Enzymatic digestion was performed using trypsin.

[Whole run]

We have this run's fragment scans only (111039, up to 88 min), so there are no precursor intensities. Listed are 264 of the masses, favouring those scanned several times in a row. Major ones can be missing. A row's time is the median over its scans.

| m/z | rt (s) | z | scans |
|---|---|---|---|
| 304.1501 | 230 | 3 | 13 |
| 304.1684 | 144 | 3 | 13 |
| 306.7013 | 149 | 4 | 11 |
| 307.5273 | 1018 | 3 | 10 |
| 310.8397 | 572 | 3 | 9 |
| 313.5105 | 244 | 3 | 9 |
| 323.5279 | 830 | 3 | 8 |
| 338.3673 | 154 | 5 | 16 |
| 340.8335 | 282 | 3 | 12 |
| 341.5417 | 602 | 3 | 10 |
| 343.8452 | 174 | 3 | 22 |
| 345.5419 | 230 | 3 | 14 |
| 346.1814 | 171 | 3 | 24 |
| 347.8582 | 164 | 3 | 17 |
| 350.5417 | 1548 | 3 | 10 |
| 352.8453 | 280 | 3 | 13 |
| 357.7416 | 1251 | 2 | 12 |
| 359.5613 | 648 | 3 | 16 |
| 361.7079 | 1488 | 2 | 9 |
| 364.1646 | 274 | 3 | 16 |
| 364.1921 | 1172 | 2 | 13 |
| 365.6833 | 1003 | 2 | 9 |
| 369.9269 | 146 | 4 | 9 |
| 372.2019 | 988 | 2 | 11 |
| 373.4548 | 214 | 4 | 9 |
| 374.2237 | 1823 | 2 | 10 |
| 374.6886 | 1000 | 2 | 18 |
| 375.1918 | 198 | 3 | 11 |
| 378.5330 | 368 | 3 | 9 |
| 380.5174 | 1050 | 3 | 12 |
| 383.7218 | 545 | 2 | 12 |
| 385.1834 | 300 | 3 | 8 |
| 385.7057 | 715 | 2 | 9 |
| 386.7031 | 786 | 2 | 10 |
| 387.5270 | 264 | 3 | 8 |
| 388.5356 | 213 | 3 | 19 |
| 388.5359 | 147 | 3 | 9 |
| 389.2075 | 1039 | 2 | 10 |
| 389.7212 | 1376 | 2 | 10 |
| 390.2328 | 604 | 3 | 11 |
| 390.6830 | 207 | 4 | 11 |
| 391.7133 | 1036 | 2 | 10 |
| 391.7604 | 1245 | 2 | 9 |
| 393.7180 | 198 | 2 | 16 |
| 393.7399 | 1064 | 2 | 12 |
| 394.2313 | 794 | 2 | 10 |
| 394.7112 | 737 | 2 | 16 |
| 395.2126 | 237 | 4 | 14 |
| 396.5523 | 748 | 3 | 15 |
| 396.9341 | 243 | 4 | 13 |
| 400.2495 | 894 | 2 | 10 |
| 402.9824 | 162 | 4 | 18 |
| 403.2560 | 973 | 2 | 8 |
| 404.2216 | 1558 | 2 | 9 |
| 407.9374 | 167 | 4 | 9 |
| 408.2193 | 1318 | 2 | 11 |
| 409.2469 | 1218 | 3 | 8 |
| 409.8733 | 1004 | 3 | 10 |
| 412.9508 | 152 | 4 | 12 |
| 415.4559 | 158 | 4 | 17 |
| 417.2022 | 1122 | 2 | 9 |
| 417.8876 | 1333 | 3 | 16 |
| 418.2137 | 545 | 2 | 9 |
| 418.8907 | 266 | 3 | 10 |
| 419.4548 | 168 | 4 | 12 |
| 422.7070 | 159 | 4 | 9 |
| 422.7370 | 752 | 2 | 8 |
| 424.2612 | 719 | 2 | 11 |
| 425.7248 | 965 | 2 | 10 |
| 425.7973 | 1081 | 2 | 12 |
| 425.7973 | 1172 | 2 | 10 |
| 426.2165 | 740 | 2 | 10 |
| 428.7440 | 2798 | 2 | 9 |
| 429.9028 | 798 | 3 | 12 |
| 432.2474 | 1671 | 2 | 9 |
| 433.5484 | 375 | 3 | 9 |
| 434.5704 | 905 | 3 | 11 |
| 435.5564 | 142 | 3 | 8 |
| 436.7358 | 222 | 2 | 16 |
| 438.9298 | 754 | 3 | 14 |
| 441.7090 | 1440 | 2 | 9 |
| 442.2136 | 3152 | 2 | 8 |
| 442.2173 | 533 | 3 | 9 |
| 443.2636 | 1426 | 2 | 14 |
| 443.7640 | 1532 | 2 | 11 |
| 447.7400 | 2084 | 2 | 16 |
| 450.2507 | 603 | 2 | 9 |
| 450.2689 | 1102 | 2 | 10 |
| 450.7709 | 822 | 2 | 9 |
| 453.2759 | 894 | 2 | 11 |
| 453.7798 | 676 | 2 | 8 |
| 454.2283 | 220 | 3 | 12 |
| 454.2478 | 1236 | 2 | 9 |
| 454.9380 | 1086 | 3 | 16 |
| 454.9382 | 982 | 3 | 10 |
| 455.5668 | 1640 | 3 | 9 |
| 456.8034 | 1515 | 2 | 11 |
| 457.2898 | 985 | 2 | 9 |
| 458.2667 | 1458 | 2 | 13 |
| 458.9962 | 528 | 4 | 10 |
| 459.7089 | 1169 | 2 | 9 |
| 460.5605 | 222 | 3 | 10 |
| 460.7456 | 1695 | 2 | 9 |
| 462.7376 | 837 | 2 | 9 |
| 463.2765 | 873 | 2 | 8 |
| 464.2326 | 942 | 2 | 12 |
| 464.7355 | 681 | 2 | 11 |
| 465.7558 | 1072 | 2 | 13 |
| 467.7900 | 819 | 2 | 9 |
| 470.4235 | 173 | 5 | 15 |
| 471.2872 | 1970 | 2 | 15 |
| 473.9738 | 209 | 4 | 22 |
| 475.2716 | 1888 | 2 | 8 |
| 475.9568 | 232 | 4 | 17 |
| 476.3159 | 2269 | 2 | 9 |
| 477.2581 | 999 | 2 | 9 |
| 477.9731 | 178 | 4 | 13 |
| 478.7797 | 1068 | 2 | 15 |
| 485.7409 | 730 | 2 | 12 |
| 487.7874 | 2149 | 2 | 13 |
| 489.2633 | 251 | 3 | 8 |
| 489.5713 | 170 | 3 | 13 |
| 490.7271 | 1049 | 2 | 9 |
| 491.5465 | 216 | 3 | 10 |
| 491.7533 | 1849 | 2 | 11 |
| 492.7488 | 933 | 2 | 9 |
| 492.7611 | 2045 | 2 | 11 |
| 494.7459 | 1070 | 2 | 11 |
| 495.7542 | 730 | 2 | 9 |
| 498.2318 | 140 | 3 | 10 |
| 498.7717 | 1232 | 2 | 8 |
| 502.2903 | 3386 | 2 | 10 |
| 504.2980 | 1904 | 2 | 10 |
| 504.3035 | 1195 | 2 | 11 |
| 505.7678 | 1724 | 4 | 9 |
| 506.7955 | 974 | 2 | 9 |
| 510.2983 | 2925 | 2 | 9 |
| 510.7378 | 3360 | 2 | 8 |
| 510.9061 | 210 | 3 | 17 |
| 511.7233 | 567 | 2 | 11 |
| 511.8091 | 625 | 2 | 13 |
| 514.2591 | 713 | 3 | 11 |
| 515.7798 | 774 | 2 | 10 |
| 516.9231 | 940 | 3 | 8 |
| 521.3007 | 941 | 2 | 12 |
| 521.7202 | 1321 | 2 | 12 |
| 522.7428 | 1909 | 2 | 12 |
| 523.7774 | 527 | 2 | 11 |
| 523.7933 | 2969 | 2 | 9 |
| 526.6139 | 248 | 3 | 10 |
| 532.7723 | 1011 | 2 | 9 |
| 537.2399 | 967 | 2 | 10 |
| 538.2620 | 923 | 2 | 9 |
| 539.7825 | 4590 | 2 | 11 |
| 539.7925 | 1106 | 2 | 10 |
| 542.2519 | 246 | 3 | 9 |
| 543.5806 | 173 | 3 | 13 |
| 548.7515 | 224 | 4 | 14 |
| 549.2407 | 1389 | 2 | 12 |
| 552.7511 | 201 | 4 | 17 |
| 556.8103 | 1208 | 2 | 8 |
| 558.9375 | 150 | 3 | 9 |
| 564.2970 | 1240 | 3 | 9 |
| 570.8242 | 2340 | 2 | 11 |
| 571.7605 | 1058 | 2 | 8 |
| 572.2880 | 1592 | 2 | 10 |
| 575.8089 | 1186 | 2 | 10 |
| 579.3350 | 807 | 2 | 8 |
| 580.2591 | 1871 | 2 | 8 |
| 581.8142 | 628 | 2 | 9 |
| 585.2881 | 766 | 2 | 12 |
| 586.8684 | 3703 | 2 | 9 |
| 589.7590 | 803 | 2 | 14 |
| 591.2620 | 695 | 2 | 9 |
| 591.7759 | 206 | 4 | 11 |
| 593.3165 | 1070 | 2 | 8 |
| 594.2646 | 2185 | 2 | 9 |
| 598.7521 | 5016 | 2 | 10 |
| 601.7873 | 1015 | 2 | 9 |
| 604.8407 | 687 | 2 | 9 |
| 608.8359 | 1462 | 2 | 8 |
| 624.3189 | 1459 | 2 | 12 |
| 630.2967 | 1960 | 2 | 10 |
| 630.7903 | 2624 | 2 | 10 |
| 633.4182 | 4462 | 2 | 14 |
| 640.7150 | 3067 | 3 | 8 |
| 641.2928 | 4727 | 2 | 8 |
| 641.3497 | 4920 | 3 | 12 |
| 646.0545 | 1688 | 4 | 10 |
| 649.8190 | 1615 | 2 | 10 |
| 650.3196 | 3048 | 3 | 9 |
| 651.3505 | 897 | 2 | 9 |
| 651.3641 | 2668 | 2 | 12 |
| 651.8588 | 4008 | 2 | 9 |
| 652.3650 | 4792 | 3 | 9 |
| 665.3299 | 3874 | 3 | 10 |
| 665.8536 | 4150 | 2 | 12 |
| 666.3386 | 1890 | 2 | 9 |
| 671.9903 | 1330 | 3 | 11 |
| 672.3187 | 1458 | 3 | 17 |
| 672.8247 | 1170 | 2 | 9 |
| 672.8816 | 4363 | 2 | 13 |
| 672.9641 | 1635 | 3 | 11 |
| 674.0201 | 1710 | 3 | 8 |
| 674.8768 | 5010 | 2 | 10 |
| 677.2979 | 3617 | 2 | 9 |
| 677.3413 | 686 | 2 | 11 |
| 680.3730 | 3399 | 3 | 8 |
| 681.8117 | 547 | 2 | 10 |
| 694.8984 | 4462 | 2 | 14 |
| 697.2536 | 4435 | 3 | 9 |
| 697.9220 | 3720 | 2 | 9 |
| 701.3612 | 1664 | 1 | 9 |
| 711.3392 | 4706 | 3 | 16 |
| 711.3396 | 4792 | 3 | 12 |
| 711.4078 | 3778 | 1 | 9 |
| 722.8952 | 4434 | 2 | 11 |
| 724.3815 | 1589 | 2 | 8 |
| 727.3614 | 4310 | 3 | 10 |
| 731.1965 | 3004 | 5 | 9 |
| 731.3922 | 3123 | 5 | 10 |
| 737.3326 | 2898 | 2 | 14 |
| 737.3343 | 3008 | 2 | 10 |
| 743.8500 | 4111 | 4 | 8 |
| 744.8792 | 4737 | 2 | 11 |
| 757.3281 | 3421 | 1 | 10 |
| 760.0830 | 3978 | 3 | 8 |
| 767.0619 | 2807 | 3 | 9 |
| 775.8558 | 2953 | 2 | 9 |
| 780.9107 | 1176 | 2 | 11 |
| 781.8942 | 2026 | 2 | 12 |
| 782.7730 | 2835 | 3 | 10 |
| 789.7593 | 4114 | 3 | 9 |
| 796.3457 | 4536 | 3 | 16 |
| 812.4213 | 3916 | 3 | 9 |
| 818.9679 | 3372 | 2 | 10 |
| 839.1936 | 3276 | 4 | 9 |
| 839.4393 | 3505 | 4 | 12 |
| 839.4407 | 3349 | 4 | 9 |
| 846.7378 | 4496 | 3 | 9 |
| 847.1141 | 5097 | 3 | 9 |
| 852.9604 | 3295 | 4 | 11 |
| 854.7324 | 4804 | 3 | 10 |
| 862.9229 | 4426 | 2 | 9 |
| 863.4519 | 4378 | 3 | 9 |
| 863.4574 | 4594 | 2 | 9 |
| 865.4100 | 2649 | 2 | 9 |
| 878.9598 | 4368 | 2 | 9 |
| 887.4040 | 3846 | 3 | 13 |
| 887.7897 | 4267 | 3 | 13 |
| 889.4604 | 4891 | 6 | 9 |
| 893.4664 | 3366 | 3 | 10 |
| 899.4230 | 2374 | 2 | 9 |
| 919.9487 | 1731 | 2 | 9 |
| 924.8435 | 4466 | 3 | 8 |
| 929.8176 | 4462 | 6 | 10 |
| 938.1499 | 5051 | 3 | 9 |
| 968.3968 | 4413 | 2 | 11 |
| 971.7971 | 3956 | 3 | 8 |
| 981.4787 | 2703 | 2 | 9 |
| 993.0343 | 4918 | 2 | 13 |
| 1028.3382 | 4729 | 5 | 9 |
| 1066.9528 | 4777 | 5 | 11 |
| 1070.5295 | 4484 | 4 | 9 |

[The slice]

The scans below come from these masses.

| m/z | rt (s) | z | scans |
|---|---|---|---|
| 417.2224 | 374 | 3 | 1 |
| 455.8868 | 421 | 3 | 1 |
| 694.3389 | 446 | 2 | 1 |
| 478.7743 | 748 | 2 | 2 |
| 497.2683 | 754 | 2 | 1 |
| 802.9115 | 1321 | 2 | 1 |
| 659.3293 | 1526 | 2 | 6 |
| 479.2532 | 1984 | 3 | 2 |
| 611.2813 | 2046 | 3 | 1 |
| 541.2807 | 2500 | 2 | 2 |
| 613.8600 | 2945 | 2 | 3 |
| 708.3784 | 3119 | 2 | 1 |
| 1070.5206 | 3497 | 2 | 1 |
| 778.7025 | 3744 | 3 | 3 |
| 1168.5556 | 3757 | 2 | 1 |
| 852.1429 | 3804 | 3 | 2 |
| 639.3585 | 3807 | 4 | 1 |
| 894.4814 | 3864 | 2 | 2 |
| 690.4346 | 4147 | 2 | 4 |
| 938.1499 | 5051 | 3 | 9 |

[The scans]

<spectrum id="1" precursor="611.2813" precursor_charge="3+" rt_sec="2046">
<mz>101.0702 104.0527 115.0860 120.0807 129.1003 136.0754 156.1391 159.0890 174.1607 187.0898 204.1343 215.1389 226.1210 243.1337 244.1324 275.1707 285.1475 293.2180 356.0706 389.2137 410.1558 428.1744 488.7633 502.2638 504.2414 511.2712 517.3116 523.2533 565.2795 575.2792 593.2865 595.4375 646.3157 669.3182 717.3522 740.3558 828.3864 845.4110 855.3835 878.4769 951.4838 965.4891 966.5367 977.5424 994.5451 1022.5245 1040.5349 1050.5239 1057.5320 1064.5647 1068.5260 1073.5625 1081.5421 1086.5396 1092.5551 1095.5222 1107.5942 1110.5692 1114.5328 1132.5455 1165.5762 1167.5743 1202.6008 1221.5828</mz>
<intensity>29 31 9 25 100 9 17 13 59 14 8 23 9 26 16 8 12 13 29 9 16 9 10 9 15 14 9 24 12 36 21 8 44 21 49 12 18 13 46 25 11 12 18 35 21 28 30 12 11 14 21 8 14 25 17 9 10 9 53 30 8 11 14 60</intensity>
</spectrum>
Fragment assignments:
204.1343,y2 +GK
275.1707,y3 +A
389.2137,y4 +N
504.2414,y5 +D
575.2792,y6 +A
646.3157,y7 +A
717.3522,y8 +A
845.4110,y9 +Q
428.1744,b4
669.3182,b6 +IQ
740.3558,b7 +A
855.3835,b8 +D
828.3864,y9-NH3
523.2533,b5-H2O
101.0702,Q immonium
104.0527,M immonium
Top hit: DPQSIQADMQAAADNAGK selected as M+1 - 0.99

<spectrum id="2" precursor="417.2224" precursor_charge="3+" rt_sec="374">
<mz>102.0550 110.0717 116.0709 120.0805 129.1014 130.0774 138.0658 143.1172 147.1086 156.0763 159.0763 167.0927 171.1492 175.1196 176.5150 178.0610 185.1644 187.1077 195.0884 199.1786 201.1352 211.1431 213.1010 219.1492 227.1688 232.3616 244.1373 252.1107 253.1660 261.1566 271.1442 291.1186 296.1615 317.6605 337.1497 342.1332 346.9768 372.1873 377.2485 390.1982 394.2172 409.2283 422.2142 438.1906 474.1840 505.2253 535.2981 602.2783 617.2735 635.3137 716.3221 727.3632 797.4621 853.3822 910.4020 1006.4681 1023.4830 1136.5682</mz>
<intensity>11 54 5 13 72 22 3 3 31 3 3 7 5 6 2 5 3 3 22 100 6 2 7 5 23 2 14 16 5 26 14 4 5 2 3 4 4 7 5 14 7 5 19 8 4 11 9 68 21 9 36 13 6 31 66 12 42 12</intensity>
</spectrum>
Fragment assignments:
261.1566,y2 +NK
390.1982,y3 +E
505.2253,y4 +D
602.2783,y5 +P
716.3221,y6 +N
853.3822,y7 +H
910.4020,y8 +G
1023.4830,y9 +I
1136.5682,y10 +I
129.1014,y1-H2O
372.1873,y3-H2O
1006.4681,y9-NH3
199.1786,a2
167.0927,int GH-CO
195.0884,int GH
252.1107,int HN
422.2142,int IGHN
102.0550,E immonium
110.0717,H immonium
Top hit: IIIGHNPDENK - 0.99

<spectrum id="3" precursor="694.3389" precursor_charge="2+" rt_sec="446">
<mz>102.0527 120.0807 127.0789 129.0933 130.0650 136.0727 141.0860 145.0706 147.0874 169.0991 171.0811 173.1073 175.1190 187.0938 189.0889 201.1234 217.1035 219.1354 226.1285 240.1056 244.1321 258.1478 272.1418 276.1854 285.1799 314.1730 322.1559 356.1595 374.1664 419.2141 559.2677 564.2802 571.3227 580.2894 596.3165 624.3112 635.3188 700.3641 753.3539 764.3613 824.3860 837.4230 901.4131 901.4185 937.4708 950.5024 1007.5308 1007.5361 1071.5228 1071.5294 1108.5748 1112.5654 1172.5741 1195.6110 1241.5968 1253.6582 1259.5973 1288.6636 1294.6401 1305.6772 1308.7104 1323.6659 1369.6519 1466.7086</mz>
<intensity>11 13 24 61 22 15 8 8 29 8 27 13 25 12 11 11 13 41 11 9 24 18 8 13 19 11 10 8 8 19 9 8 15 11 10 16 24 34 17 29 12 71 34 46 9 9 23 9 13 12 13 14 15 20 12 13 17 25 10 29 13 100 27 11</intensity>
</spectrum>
Fragment assignments:
175.1190,y1 +R
322.1559,y2 +M(ox)
564.2802,y4 +LE
635.3188,y5 +A
764.3613,y6 +E
901.4185,y7 +H
1071.5228,y9 +GI
1172.5741,y10 +T
1259.5973,y11 +S
374.1664,b5
624.3112,b7 +IH
753.3539,b8 +E
824.3860,b9 +A
937.4708,b10 +L
571.3227,y5-CH4SO
700.3641,y6-CH4SO
837.4230,y7-CH4SO
950.5024,y8-CH4SO
1007.5308,y9-CH4SO
1108.5748,y10-CH4SO
1195.6110,y11-CH4SO
1241.5968,y11-H2O
356.1595,b5-H2O
596.3165,a7
314.1730,int EAL
Top hit: GASTGIHEALEM(ox)R - 0.99

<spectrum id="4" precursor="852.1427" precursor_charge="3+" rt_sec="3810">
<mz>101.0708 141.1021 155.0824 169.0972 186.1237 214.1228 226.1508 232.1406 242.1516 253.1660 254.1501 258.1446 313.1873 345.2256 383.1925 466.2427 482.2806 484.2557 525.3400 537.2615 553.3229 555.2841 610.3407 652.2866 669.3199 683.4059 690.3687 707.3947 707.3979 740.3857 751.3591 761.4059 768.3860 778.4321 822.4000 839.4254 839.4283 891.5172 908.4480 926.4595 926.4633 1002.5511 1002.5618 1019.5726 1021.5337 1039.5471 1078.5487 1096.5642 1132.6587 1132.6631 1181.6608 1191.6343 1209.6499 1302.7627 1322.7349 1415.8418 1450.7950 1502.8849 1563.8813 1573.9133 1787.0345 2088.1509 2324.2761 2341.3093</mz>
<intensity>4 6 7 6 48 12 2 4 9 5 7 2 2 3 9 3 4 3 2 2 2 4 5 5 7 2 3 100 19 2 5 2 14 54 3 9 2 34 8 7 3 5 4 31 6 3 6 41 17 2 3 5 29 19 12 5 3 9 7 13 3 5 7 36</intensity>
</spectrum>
Fragment assignments:
232.1406,y2 +GR
345.2256,y3 +L
482.2806,y4 +H
553.3229,y5 +A
610.3407,y6 +G
707.3947,y7 +P
778.4321,y8 +A
891.5172,y9 +L
1019.5726,y10 +Q
1132.6587,y11 +L
1302.7627,y13 +GL
1415.8418,y14 +L
1502.8849,y15 +S
1573.9133,y16 +A
1787.0345,y18 +NV
2088.1509,y21 +ETA
2341.3093,y24 +PGV
214.1228,b2 +NV
768.3860,b8
690.3687,y7-NH3
761.4059,y8-NH3
1002.5511,y10-NH3
2324.2761,y24-NH3
751.3591,b8-NH3
1181.6608,b25-H2O 2+
186.1237,a2
141.1021,int AP-CO
155.0824,int PG
169.0972,int AP
242.1516,int LQ
254.1501,int VPG
258.1446,int VAS
313.1873,int QLA
383.1925,int PGVE
101.0708,Q immonium
Top hit: NVPGVETANVASLGLLQLAPGAHLGR - 0.99

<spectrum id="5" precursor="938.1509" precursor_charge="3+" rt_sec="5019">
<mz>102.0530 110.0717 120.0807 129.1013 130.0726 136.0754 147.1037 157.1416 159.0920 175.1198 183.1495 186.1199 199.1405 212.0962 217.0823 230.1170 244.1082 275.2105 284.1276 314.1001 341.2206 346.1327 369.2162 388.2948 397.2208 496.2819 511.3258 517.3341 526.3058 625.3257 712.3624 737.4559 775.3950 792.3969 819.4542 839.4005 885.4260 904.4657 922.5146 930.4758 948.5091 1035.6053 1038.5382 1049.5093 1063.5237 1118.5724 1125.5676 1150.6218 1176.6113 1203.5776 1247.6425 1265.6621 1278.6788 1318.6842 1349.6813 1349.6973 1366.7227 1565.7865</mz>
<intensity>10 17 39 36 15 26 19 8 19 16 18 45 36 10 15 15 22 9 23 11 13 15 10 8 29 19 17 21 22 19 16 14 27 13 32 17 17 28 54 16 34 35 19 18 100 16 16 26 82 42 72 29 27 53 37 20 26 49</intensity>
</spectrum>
Fragment assignments:
275.2105,y2 +KK
388.2948,y3 +L
517.3341,y4 +E
819.4542,y7 +STN
948.5091,y8 +E
1063.5237,y9 +D
1176.6113,y10 +I
1247.6425,y11 +A
1318.6842,y12 +A
397.2208,b3 +WPI
922.5146,b8
1035.6053,b9 +I
1150.6218,b10 +D
1265.6621,b11 +D
1366.7227,b12 +T
1565.7865,b14 +QA
129.1013,y1-H2O
930.4758,y8-H2O
1349.6813,b12-NH3
217.0823,int DT
341.2206,int IVQ
159.0920,W immonium
Top hit: WPIIVQNAIDDTQAAIDESTNELKK - 0.99

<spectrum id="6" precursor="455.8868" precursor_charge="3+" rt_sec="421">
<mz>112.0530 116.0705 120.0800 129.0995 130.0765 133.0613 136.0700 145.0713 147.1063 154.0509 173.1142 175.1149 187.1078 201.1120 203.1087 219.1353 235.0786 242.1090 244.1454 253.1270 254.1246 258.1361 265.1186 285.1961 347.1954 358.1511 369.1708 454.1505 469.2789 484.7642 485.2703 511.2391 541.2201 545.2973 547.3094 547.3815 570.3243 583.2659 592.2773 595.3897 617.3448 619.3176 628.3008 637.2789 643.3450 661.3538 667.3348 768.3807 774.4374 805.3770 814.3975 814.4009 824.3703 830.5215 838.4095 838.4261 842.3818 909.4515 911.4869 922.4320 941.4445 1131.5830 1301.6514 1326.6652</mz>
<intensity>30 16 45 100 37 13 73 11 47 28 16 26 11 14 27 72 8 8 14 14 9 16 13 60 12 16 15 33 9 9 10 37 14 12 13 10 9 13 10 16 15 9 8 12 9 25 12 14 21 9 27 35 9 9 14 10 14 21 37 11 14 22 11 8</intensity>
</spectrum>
Fragment assignments:
347.1954,y3 +AEK
547.3094,y5 +SL
661.3538,y6 +N
774.4374,y7 +I
911.4869,y8 +H
484.7642,y9 2+ +G
1131.5830,y10 +Y
235.0786,b2 +SM(ox)
643.3450,y6-H2O
842.3818,b8-CH4SO
485.2703,y9 2+ iso1
Top hit: SM(ox)YGHINSLAEK - 0.90

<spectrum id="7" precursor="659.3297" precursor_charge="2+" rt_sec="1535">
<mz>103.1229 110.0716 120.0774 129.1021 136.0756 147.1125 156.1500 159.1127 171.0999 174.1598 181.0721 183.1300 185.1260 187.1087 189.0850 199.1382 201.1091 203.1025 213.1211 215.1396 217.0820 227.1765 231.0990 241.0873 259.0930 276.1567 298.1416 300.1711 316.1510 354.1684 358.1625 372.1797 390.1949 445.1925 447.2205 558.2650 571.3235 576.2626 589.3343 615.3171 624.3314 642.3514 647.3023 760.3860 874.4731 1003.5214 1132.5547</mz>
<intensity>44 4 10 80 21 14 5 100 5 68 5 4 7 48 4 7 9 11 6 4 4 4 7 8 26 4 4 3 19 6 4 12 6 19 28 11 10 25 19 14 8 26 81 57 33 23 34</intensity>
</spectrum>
Fragment assignments:
147.1125,y1 +K
276.1567,y2 +E
390.1949,y3 +N
447.2205,y4 +G
576.2626,y5 +E
647.3023,y6 +A
760.3860,y7 +I
187.1087,b2 +SV
316.1510,b3 +E
445.1925,b4 +E
129.1021,y1-H2O
372.1797,y7-NH3 2+
298.1416,b3-H2O
159.1127,a2
227.1765,int LI
231.0990,int EE-CO
259.0930,int EE
358.1625,int VEE
Top hit: SVEELIAEGNEK - 0.99

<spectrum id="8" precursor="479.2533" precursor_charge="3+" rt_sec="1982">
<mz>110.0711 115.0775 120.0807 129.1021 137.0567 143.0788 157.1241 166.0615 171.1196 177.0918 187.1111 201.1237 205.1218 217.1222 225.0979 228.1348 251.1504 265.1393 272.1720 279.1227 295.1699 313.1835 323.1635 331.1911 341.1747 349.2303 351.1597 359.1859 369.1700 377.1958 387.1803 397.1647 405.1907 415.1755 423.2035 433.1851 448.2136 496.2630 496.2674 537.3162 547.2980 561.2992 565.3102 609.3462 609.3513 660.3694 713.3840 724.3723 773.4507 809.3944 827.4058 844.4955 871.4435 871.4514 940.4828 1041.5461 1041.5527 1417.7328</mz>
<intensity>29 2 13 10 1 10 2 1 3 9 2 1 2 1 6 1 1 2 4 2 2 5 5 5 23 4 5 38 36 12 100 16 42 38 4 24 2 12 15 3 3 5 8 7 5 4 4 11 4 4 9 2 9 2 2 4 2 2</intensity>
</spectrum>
Fragment assignments:
272.1720,y2 +PR
496.2630,y4 +HS
609.3462,y5 +I
724.3723,y6 +D
871.4435,y7 +F
1041.5461,y9 +GL
225.0979,b2 +HS
565.3102,b6
827.4058,b8 +FD
940.4828,b9 +I
377.1958,b4-H2O
547.2980,b6-H2O
809.3944,b8-H2O
537.3162,a6
228.1348,int GLG
110.0711,H immonium
120.0807,F immonium
Top hit: HSGLGLFDIHSPR - 0.99

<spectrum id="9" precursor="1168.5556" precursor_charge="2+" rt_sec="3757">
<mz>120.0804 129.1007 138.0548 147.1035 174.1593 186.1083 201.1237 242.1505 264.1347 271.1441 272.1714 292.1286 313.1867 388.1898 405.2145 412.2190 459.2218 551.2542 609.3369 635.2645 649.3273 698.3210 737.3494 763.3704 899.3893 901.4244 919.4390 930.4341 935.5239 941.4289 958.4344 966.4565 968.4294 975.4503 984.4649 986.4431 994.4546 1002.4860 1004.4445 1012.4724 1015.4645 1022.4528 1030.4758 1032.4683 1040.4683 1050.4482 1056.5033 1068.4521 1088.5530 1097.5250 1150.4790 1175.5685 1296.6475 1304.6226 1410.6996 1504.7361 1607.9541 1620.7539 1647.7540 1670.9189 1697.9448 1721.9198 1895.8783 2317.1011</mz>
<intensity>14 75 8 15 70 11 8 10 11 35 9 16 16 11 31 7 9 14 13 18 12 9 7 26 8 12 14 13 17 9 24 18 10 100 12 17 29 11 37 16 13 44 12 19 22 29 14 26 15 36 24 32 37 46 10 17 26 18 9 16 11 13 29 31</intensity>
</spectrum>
Fragment assignments:
272.1714,y2 +PR
763.3704,y6
975.4503,y8 +PD
1088.5530,y9 +L
1175.5685,y10 +S
1304.6226,y11 +E
1504.7361,y13 +SI
292.1286,b2 +QY
405.2145,b3 +L
1030.4758,b8
958.4344,y8-NH3
388.1898,b3-NH3
551.2542,b4-NH3
698.3210,b5-NH3
899.3893,b7-H2O
1012.4724,b8-H2O
264.1347,a2
1002.4860,a8
120.0804,F immonium
Top hit: QYLYFDSIESLPDSEQFPR selected as M+2 - 0.99

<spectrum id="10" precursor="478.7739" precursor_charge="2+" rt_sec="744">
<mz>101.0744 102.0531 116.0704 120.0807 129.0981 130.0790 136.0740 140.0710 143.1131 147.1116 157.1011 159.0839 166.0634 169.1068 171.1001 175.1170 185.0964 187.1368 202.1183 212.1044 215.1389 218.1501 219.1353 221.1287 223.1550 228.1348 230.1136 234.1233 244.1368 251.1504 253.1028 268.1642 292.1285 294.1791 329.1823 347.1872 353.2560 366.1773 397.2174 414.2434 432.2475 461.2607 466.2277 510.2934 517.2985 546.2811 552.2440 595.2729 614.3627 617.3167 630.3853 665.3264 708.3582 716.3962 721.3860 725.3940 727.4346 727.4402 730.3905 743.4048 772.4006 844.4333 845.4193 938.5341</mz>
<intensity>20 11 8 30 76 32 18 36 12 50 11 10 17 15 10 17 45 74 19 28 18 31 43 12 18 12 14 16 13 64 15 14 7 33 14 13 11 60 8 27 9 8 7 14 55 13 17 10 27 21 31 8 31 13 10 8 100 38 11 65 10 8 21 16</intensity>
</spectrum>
Fragment assignments:
147.1116,y1 +K
218.1501,y2 +A
517.2985,y5 +GIE
630.3853,y6 +L
727.4346,y7 +P
230.1136,b2 +QT
329.1823,y3-H2O
212.1044,b2-H2O
721.3860,b7-H2O
202.1183,a2
268.1642,int PLG
510.2934,int PLGIE
Top hit: QTPLGIEAK - 0.99

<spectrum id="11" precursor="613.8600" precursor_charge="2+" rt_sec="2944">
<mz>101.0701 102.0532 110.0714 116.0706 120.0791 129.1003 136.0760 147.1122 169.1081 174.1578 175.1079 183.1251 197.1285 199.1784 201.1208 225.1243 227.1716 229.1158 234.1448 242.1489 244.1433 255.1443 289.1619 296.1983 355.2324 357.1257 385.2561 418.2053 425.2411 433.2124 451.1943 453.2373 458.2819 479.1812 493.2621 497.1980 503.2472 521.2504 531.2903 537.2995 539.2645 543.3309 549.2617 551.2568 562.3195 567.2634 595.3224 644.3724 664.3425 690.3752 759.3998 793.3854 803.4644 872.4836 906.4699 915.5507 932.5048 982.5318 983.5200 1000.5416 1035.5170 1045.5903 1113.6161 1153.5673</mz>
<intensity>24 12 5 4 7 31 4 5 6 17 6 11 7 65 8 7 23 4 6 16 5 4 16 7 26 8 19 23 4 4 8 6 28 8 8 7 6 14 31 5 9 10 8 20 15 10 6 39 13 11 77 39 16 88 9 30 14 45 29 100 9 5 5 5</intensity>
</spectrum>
Fragment assignments:
289.1619,y2 +NR
418.2053,y3 +E
531.2903,y4 +I
644.3724,y5 +L
759.3998,y6 +D
872.4836,y7 +L
1000.5416,y8 +Q
1113.6161,y9 +I
355.2324,b3 +LIQ
982.5318,y8-H2O
983.5200,y8-NH3
199.1784,a2
242.1489,int IQ
101.0701,Q immonium
Top hit: LIQLDLIENR - 0.99

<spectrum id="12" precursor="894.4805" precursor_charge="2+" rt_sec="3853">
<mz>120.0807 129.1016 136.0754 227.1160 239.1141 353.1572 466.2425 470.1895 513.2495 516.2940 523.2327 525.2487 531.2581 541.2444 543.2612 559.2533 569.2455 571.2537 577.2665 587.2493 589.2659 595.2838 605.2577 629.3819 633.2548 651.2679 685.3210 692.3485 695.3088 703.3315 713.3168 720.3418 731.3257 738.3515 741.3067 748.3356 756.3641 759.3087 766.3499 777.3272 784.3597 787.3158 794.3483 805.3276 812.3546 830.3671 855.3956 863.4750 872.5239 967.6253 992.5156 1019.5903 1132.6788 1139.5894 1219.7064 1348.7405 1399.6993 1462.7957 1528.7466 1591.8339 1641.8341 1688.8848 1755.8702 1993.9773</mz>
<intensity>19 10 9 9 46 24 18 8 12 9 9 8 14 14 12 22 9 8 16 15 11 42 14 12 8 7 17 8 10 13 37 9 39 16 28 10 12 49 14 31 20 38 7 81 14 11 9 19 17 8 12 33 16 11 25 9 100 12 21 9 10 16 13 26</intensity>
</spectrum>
Fragment assignments:
872.5239,y7
1019.5903,y8 +F
1132.6788,y9 +L
1219.7064,y10 +S
1348.7405,y11 +E
1462.7957,y12 +N
1591.8339,y13 +E
1688.8848,y14 +P
120.0807,F immonium
Top hit: VPENESLFLETLQLR - 0.90

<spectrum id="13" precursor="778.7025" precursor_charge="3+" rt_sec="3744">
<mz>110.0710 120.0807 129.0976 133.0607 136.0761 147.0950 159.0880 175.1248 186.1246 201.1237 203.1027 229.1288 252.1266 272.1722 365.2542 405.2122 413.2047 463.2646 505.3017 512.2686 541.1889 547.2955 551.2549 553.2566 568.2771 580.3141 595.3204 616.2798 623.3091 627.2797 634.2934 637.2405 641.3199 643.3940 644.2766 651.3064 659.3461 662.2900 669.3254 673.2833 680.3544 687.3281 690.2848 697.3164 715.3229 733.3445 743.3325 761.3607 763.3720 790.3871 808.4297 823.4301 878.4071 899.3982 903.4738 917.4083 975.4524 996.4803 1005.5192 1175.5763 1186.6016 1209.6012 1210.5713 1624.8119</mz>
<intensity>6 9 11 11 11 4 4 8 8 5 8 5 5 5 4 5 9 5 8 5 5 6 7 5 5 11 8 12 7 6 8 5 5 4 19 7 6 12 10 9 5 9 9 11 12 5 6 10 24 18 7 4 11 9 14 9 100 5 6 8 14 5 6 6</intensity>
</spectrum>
Fragment assignments:
272.1722,y2 +PR
547.2955,y4 +QF
763.3720,y6 +SE
878.4071,y7 +D
975.4524,y8 +P
1175.5763,y10 +SL
405.2122,b3 +QYL
568.2771,b4 +Y
917.4083,b7 +FDS
551.2549,b4-NH3
899.3982,b7-H2O
413.2047,int SLPD
120.0807,F immonium
136.0761,Y immonium
Top hit: QYLYFDSIESLPDSEQFPR - 0.99

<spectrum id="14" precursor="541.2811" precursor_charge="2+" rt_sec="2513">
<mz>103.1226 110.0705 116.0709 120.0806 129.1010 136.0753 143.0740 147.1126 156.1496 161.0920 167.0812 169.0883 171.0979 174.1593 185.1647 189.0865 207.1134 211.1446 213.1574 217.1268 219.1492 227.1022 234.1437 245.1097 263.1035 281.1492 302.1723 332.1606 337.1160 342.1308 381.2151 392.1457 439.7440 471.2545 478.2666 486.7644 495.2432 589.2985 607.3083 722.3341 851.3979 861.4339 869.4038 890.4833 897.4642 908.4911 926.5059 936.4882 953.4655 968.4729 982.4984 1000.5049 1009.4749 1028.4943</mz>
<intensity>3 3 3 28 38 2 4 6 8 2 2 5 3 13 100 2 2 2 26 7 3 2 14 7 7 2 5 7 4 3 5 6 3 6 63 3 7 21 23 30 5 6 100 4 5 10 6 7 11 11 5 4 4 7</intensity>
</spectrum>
Fragment assignments:
147.1126,y1 +K
234.1437,y2 +S
381.2151,y3 +F
478.2666,y4 +P
607.3083,y5 +E
722.3341,y6 +D
869.4038,y7 +F
968.4729,y8 +V
213.1574,b2 +LV
129.1010,y1-H2O
589.2985,y5-H2O
851.3979,y7-H2O
185.1647,a2
227.1022,int EP
263.1035,int FD
332.1606,int PFS
342.1308,int DEP
392.1457,int FDE
120.0806,F immonium
Top hit: LVFDEPFSK - 0.99

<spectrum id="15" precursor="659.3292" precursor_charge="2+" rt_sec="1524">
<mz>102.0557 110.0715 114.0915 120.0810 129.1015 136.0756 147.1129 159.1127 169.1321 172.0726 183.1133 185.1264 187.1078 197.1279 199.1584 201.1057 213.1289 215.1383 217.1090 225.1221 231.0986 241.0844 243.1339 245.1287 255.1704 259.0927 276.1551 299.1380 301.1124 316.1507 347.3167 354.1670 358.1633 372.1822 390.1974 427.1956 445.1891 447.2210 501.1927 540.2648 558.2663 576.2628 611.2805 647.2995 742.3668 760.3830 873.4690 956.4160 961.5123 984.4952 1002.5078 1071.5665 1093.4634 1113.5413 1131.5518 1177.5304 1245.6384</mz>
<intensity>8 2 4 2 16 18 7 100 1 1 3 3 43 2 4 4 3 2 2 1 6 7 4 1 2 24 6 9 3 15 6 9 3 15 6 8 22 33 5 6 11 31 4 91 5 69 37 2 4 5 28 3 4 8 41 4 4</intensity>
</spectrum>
Same precursor as scan 7 and at about the same time. Shared peaks include scan 7's b4, y1, y2, y3, y4, y5, y6 and y7.
Fragment assignments:
147.1129,y1 +K
276.1551,y2 +E
390.1974,y3 +N
447.2210,y4 +G
576.2628,y5 +E
647.2995,y6 +A
760.3830,y7 +I
873.4690,y8 +L
1002.5078,y9 +E
1131.5518,y10 +E
187.1078,b2 +SV
316.1507,b3 +E
445.1891,b4 +E
129.1015,y1-H2O
742.3668,y7-H2O
984.4952,y9-H2O
1113.5413,y10-H2O
540.2648,b5-H2O
159.1127,a2
172.0726,int GN
185.1264,int IA
215.1383,int EL-CO
225.1221,int EL-H2O
231.0986,int EE-CO
243.1339,int EL
259.0927,int EE
301.1124,int EGN
358.1633,int VEE
102.0557,E immonium
Top hit: SVEELIAEGNEK - 0.99

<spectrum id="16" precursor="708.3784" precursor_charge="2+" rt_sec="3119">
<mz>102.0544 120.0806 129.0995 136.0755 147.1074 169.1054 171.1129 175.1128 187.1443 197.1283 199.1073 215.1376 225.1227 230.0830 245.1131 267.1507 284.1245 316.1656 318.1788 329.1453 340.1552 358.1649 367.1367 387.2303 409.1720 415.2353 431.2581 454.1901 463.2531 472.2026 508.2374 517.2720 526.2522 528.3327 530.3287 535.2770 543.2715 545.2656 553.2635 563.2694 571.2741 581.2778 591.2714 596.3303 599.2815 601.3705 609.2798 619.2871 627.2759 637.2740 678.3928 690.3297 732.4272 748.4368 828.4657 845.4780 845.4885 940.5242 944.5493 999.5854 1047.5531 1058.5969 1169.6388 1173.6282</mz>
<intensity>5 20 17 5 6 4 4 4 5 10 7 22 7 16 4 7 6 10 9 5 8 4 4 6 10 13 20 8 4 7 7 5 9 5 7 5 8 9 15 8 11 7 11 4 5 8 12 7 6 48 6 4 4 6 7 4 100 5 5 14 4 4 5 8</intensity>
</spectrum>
Fragment assignments:
318.1788,y3 +GNK
431.2581,y4 +L
530.3287,y5 +V
601.3705,y6 +A
748.4368,y7 +F
845.4885,y8 +P
944.5493,y9 +V
1058.5969,y10 +N
1173.6282,y11 +D
358.1649,b3 +ELD
472.2026,b4 +N
571.2741,b5 +V
828.4657,y8-NH3
225.1227,b2-H2O
340.1552,b3-H2O
454.1901,b4-H2O
553.2635,b5-H2O
102.0544,a1
215.1376,a2
171.1129,int AV
197.1283,int VP
316.1656,int PFA
329.1453,int DNV
415.2353,int VPFA
120.0806,F immonium
Top hit: ELDNVPFAVLGNK - 0.99

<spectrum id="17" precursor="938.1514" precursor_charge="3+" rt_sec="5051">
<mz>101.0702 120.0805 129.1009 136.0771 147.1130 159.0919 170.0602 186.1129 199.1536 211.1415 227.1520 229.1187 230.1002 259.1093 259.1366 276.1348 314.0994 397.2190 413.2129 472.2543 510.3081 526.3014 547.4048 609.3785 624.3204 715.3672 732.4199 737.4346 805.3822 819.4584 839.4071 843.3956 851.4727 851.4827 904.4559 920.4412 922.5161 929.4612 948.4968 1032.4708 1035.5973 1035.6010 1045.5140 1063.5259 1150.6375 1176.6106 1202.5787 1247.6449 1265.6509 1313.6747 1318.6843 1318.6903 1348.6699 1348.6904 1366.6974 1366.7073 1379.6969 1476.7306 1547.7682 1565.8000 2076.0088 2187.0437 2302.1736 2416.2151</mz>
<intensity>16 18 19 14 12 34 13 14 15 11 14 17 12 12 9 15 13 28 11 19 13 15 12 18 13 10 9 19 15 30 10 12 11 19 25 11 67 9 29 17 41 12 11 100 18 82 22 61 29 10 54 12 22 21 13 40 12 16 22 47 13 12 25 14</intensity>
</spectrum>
Same precursor as scan 5. Recurring here: that scan's b12, b14, y7, y8, y9, y10, y11 and y12.
Fragment assignments:
147.1130,y1 +K
732.4199,y6
819.4584,y7 +S
948.4968,y8 +E
1063.5259,y9 +D
1176.6106,y10 +I
1247.6449,y11 +A
624.3204,y11 2+
1318.6843,y12 +A
1547.7682,y14 +TQ
2076.0088,y19
2416.2151,y22 +IVQ
1313.6747,y24 2+ +PI
397.2190,b3 +WPI
510.3081,b4 +I
609.3785,b5 +V
737.4346,b6 +Q
851.4727,b7 +N
922.5161,b8 +A
1035.5973,b9 +I
1150.6375,b10 +D
1265.6509,b11 +D
1366.6974,b12 +T
1565.8000,b14 +QA
129.1009,y1-H2O
1045.5140,y9-H2O
715.3672,y13-NH3 2+
2187.0437,y20-NH3
1348.6904,b12-H2O
1476.7306,b13-H2O
229.1187,int ID
413.2129,int VQNA
101.0702,Q immonium
159.0919,W immonium
Top hit: WPIIVQNAIDDTQAAIDESTNELKK - 0.99

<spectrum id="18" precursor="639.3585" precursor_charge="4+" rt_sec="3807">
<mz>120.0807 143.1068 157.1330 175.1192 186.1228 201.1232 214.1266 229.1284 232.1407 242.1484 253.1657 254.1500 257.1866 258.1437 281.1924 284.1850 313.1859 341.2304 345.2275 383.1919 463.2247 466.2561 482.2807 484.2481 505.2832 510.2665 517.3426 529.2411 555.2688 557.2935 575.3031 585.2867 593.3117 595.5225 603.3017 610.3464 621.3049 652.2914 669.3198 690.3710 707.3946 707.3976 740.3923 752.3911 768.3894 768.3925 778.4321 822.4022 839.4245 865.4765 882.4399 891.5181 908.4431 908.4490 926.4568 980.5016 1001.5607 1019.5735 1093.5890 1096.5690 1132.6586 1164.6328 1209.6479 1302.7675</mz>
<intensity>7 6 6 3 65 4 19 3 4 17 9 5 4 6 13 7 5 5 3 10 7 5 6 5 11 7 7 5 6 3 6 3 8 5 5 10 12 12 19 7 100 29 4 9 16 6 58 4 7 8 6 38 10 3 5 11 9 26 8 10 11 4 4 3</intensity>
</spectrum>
The same neutral mass as scan 4, in a different charge state and at about the same time. The peaks in common include scan 4's y4, y6, y7, y8, y9, y10, y11 and y13.
Fragment assignments:
175.1192,y1 +R
232.1407,y2 +G
345.2275,y3 +L
482.2807,y4 +H
610.3464,y6 +GA
707.3946,y7 +P
778.4321,y8 +A
891.5181,y9 +L
1019.5735,y10 +Q
1132.6586,y11 +L
1302.7675,y13 +GL
768.3894,b8
882.4399,b9 +N
593.3117,y6-NH3
690.3710,y7-NH3
186.1228,a2
740.3923,a8
201.1232,int SL
242.1484,int LQ
254.1500,int VPG
258.1437,int VAS
313.1859,int QLA
383.1919,int PGVE
Top hit: NVPGVETANVASLGLLQLAPGAHLGR - 0.99
Probably co-isolated: LALDIEIATYR/2 at m/z 639.36, with y4 510.2665, y6 752.3911, y7 865.4765, y8 980.5016, y9 1093.5890, y10 1164.6328

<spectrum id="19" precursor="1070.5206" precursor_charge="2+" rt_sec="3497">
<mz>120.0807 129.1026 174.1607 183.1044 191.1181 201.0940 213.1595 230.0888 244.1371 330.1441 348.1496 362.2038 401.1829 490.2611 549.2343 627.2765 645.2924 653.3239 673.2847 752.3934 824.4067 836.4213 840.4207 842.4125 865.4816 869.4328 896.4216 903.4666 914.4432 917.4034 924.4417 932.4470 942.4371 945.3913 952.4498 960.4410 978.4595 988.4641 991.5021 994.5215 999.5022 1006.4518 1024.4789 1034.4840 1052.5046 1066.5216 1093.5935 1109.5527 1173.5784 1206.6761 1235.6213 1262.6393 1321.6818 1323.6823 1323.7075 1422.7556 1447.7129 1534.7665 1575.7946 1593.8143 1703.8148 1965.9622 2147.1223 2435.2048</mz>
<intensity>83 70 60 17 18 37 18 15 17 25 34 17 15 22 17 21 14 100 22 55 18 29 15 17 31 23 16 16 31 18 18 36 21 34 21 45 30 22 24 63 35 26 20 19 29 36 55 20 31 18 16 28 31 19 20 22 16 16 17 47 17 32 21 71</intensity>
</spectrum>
Fragment assignments:
362.2038,y3 +NTK
490.2611,y4 +Q
653.3239,y5 +Y
752.3934,y6 +V
865.4816,y7 +L
994.5215,y8 +E
1093.5935,y9 +V
1206.6761,y10 +I
1321.6818,y11 +D
1422.7556,y12 +T
1593.8143,y14 +GN
348.1496,b3 +EAF
129.1026,y1-H2O
1575.7946,y14-H2O
330.1441,b3-H2O
401.1829,b4-H2O
120.0807,F immonium
Top hit: EAFAQGNTDIVELVYQNTK - 0.90

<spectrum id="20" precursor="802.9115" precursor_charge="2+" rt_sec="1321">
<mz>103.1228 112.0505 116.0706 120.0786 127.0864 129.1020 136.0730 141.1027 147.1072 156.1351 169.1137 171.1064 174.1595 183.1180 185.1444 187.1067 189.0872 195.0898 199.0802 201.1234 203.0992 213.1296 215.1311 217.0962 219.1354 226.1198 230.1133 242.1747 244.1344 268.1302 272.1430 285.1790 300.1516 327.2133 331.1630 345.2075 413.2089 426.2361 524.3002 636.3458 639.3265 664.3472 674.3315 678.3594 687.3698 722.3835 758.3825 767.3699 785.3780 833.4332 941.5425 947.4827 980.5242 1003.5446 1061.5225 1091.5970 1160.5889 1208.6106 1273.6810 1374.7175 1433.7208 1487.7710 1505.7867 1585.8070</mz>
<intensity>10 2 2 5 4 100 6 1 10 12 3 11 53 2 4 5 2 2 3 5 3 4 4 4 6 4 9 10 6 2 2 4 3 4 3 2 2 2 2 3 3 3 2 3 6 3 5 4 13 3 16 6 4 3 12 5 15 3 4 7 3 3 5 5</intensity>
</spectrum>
Fragment assignments:
833.4332,y7
947.4827,y8 +N
1061.5225,y9 +N
1160.5889,y10 +V
1273.6810,y11 +I
1374.7175,y12 +T
230.1133,b2 +TQ
331.1630,b3 +T
687.3698,y6-NH3
426.2361,b4-H2O
Top hit: TQTIVNNESSEIIR selected as M+1 - 0.75 / something else - 0.25

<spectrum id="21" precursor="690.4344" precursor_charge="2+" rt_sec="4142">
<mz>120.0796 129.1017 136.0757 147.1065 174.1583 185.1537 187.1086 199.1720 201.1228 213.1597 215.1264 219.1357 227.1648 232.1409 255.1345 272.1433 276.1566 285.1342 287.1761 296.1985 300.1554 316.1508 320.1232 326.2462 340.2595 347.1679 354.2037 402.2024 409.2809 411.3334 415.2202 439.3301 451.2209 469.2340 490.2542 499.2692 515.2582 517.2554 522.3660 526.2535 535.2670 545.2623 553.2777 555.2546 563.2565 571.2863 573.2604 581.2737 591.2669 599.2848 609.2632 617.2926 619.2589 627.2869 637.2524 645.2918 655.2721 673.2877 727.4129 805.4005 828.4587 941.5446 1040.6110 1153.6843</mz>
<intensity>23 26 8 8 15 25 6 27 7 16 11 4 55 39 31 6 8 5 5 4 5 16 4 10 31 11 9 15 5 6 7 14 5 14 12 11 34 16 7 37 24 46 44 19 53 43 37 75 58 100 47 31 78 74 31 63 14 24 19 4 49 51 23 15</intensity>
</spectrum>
Fragment assignments:
232.1409,y2 +GR
347.1679,y3 +N(deam)
515.2582,y5 +PA
727.4129,y7 +VL
828.4587,y8 +T
941.5446,y9 +L
1040.6110,y10 +V
340.2595,b3 +IIL
439.3301,b4 +V
411.3334,a4
Top hit: IILVLTVLPAN(deam)GR - 0.99

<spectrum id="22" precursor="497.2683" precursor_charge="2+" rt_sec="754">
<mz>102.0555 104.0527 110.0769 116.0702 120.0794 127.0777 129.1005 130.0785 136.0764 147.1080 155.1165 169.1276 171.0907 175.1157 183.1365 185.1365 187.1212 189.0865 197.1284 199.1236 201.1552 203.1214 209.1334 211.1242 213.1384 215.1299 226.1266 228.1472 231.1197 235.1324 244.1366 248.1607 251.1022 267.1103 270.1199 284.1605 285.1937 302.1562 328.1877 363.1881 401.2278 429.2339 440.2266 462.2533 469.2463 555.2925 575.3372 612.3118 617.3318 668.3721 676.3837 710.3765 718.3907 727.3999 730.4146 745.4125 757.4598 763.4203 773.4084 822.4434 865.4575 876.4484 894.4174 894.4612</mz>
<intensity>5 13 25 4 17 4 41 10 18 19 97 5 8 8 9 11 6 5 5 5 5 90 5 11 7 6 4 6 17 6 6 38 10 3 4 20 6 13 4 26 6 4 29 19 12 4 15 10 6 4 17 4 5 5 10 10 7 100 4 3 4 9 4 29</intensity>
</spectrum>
Fragment assignments:
248.1607,y2 +TK
363.1881,y3 +D
462.2533,y4 +V
575.3372,y5 +L
676.3837,y6 +T
763.4203,y7 +S
894.4612,y8 +M
231.1197,b2 +VM
745.4125,y7-H2O
876.4484,y8-H2O
203.1214,a2
189.0865,int ST
328.1877,int LVD
429.2339,int TLVD
104.0527,M immonium
Top hit: VMSTLVDTK - 0.99

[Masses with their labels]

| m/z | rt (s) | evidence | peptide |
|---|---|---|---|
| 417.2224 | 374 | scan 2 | IIIGHNPDENK |
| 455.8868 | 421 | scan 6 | SM(ox)YGHINSLAEK |
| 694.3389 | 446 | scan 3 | GASTGIHEALEM(ox)R |
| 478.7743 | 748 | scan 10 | QTPLGIEAK |
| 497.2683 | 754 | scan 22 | VMSTLVDTK |
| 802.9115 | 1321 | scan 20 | TQTIVNNESSEIIR selected as M+1 (uncertain) |
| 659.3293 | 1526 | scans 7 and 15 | SVEELIAEGNEK |
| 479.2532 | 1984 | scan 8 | HSGLGLFDIHSPR |
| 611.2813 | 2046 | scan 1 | DPQSIQADMQAAADNAGK selected as M+1 |
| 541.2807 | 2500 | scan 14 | LVFDEPFSK |
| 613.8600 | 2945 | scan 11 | LIQLDLIENR |
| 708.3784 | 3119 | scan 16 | ELDNVPFAVLGNK |
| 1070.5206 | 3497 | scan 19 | EAFAQGNTDIVELVYQNTK |
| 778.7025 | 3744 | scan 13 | QYLYFDSIESLPDSEQFPR |
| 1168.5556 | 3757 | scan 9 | QYLYFDSIESLPDSEQFPR selected as M+2 |
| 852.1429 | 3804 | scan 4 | NVPGVETANVASLGLLQLAPGAHLGR |
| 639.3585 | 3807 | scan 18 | NVPGVETANVASLGLLQLAPGAHLGR |
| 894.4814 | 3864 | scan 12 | VPENESLFLETLQLR |
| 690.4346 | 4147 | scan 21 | IILVLTVLPAN(deam)GR |
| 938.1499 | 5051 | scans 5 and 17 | WPIIVQNAIDDTQAAIDESTNELKK |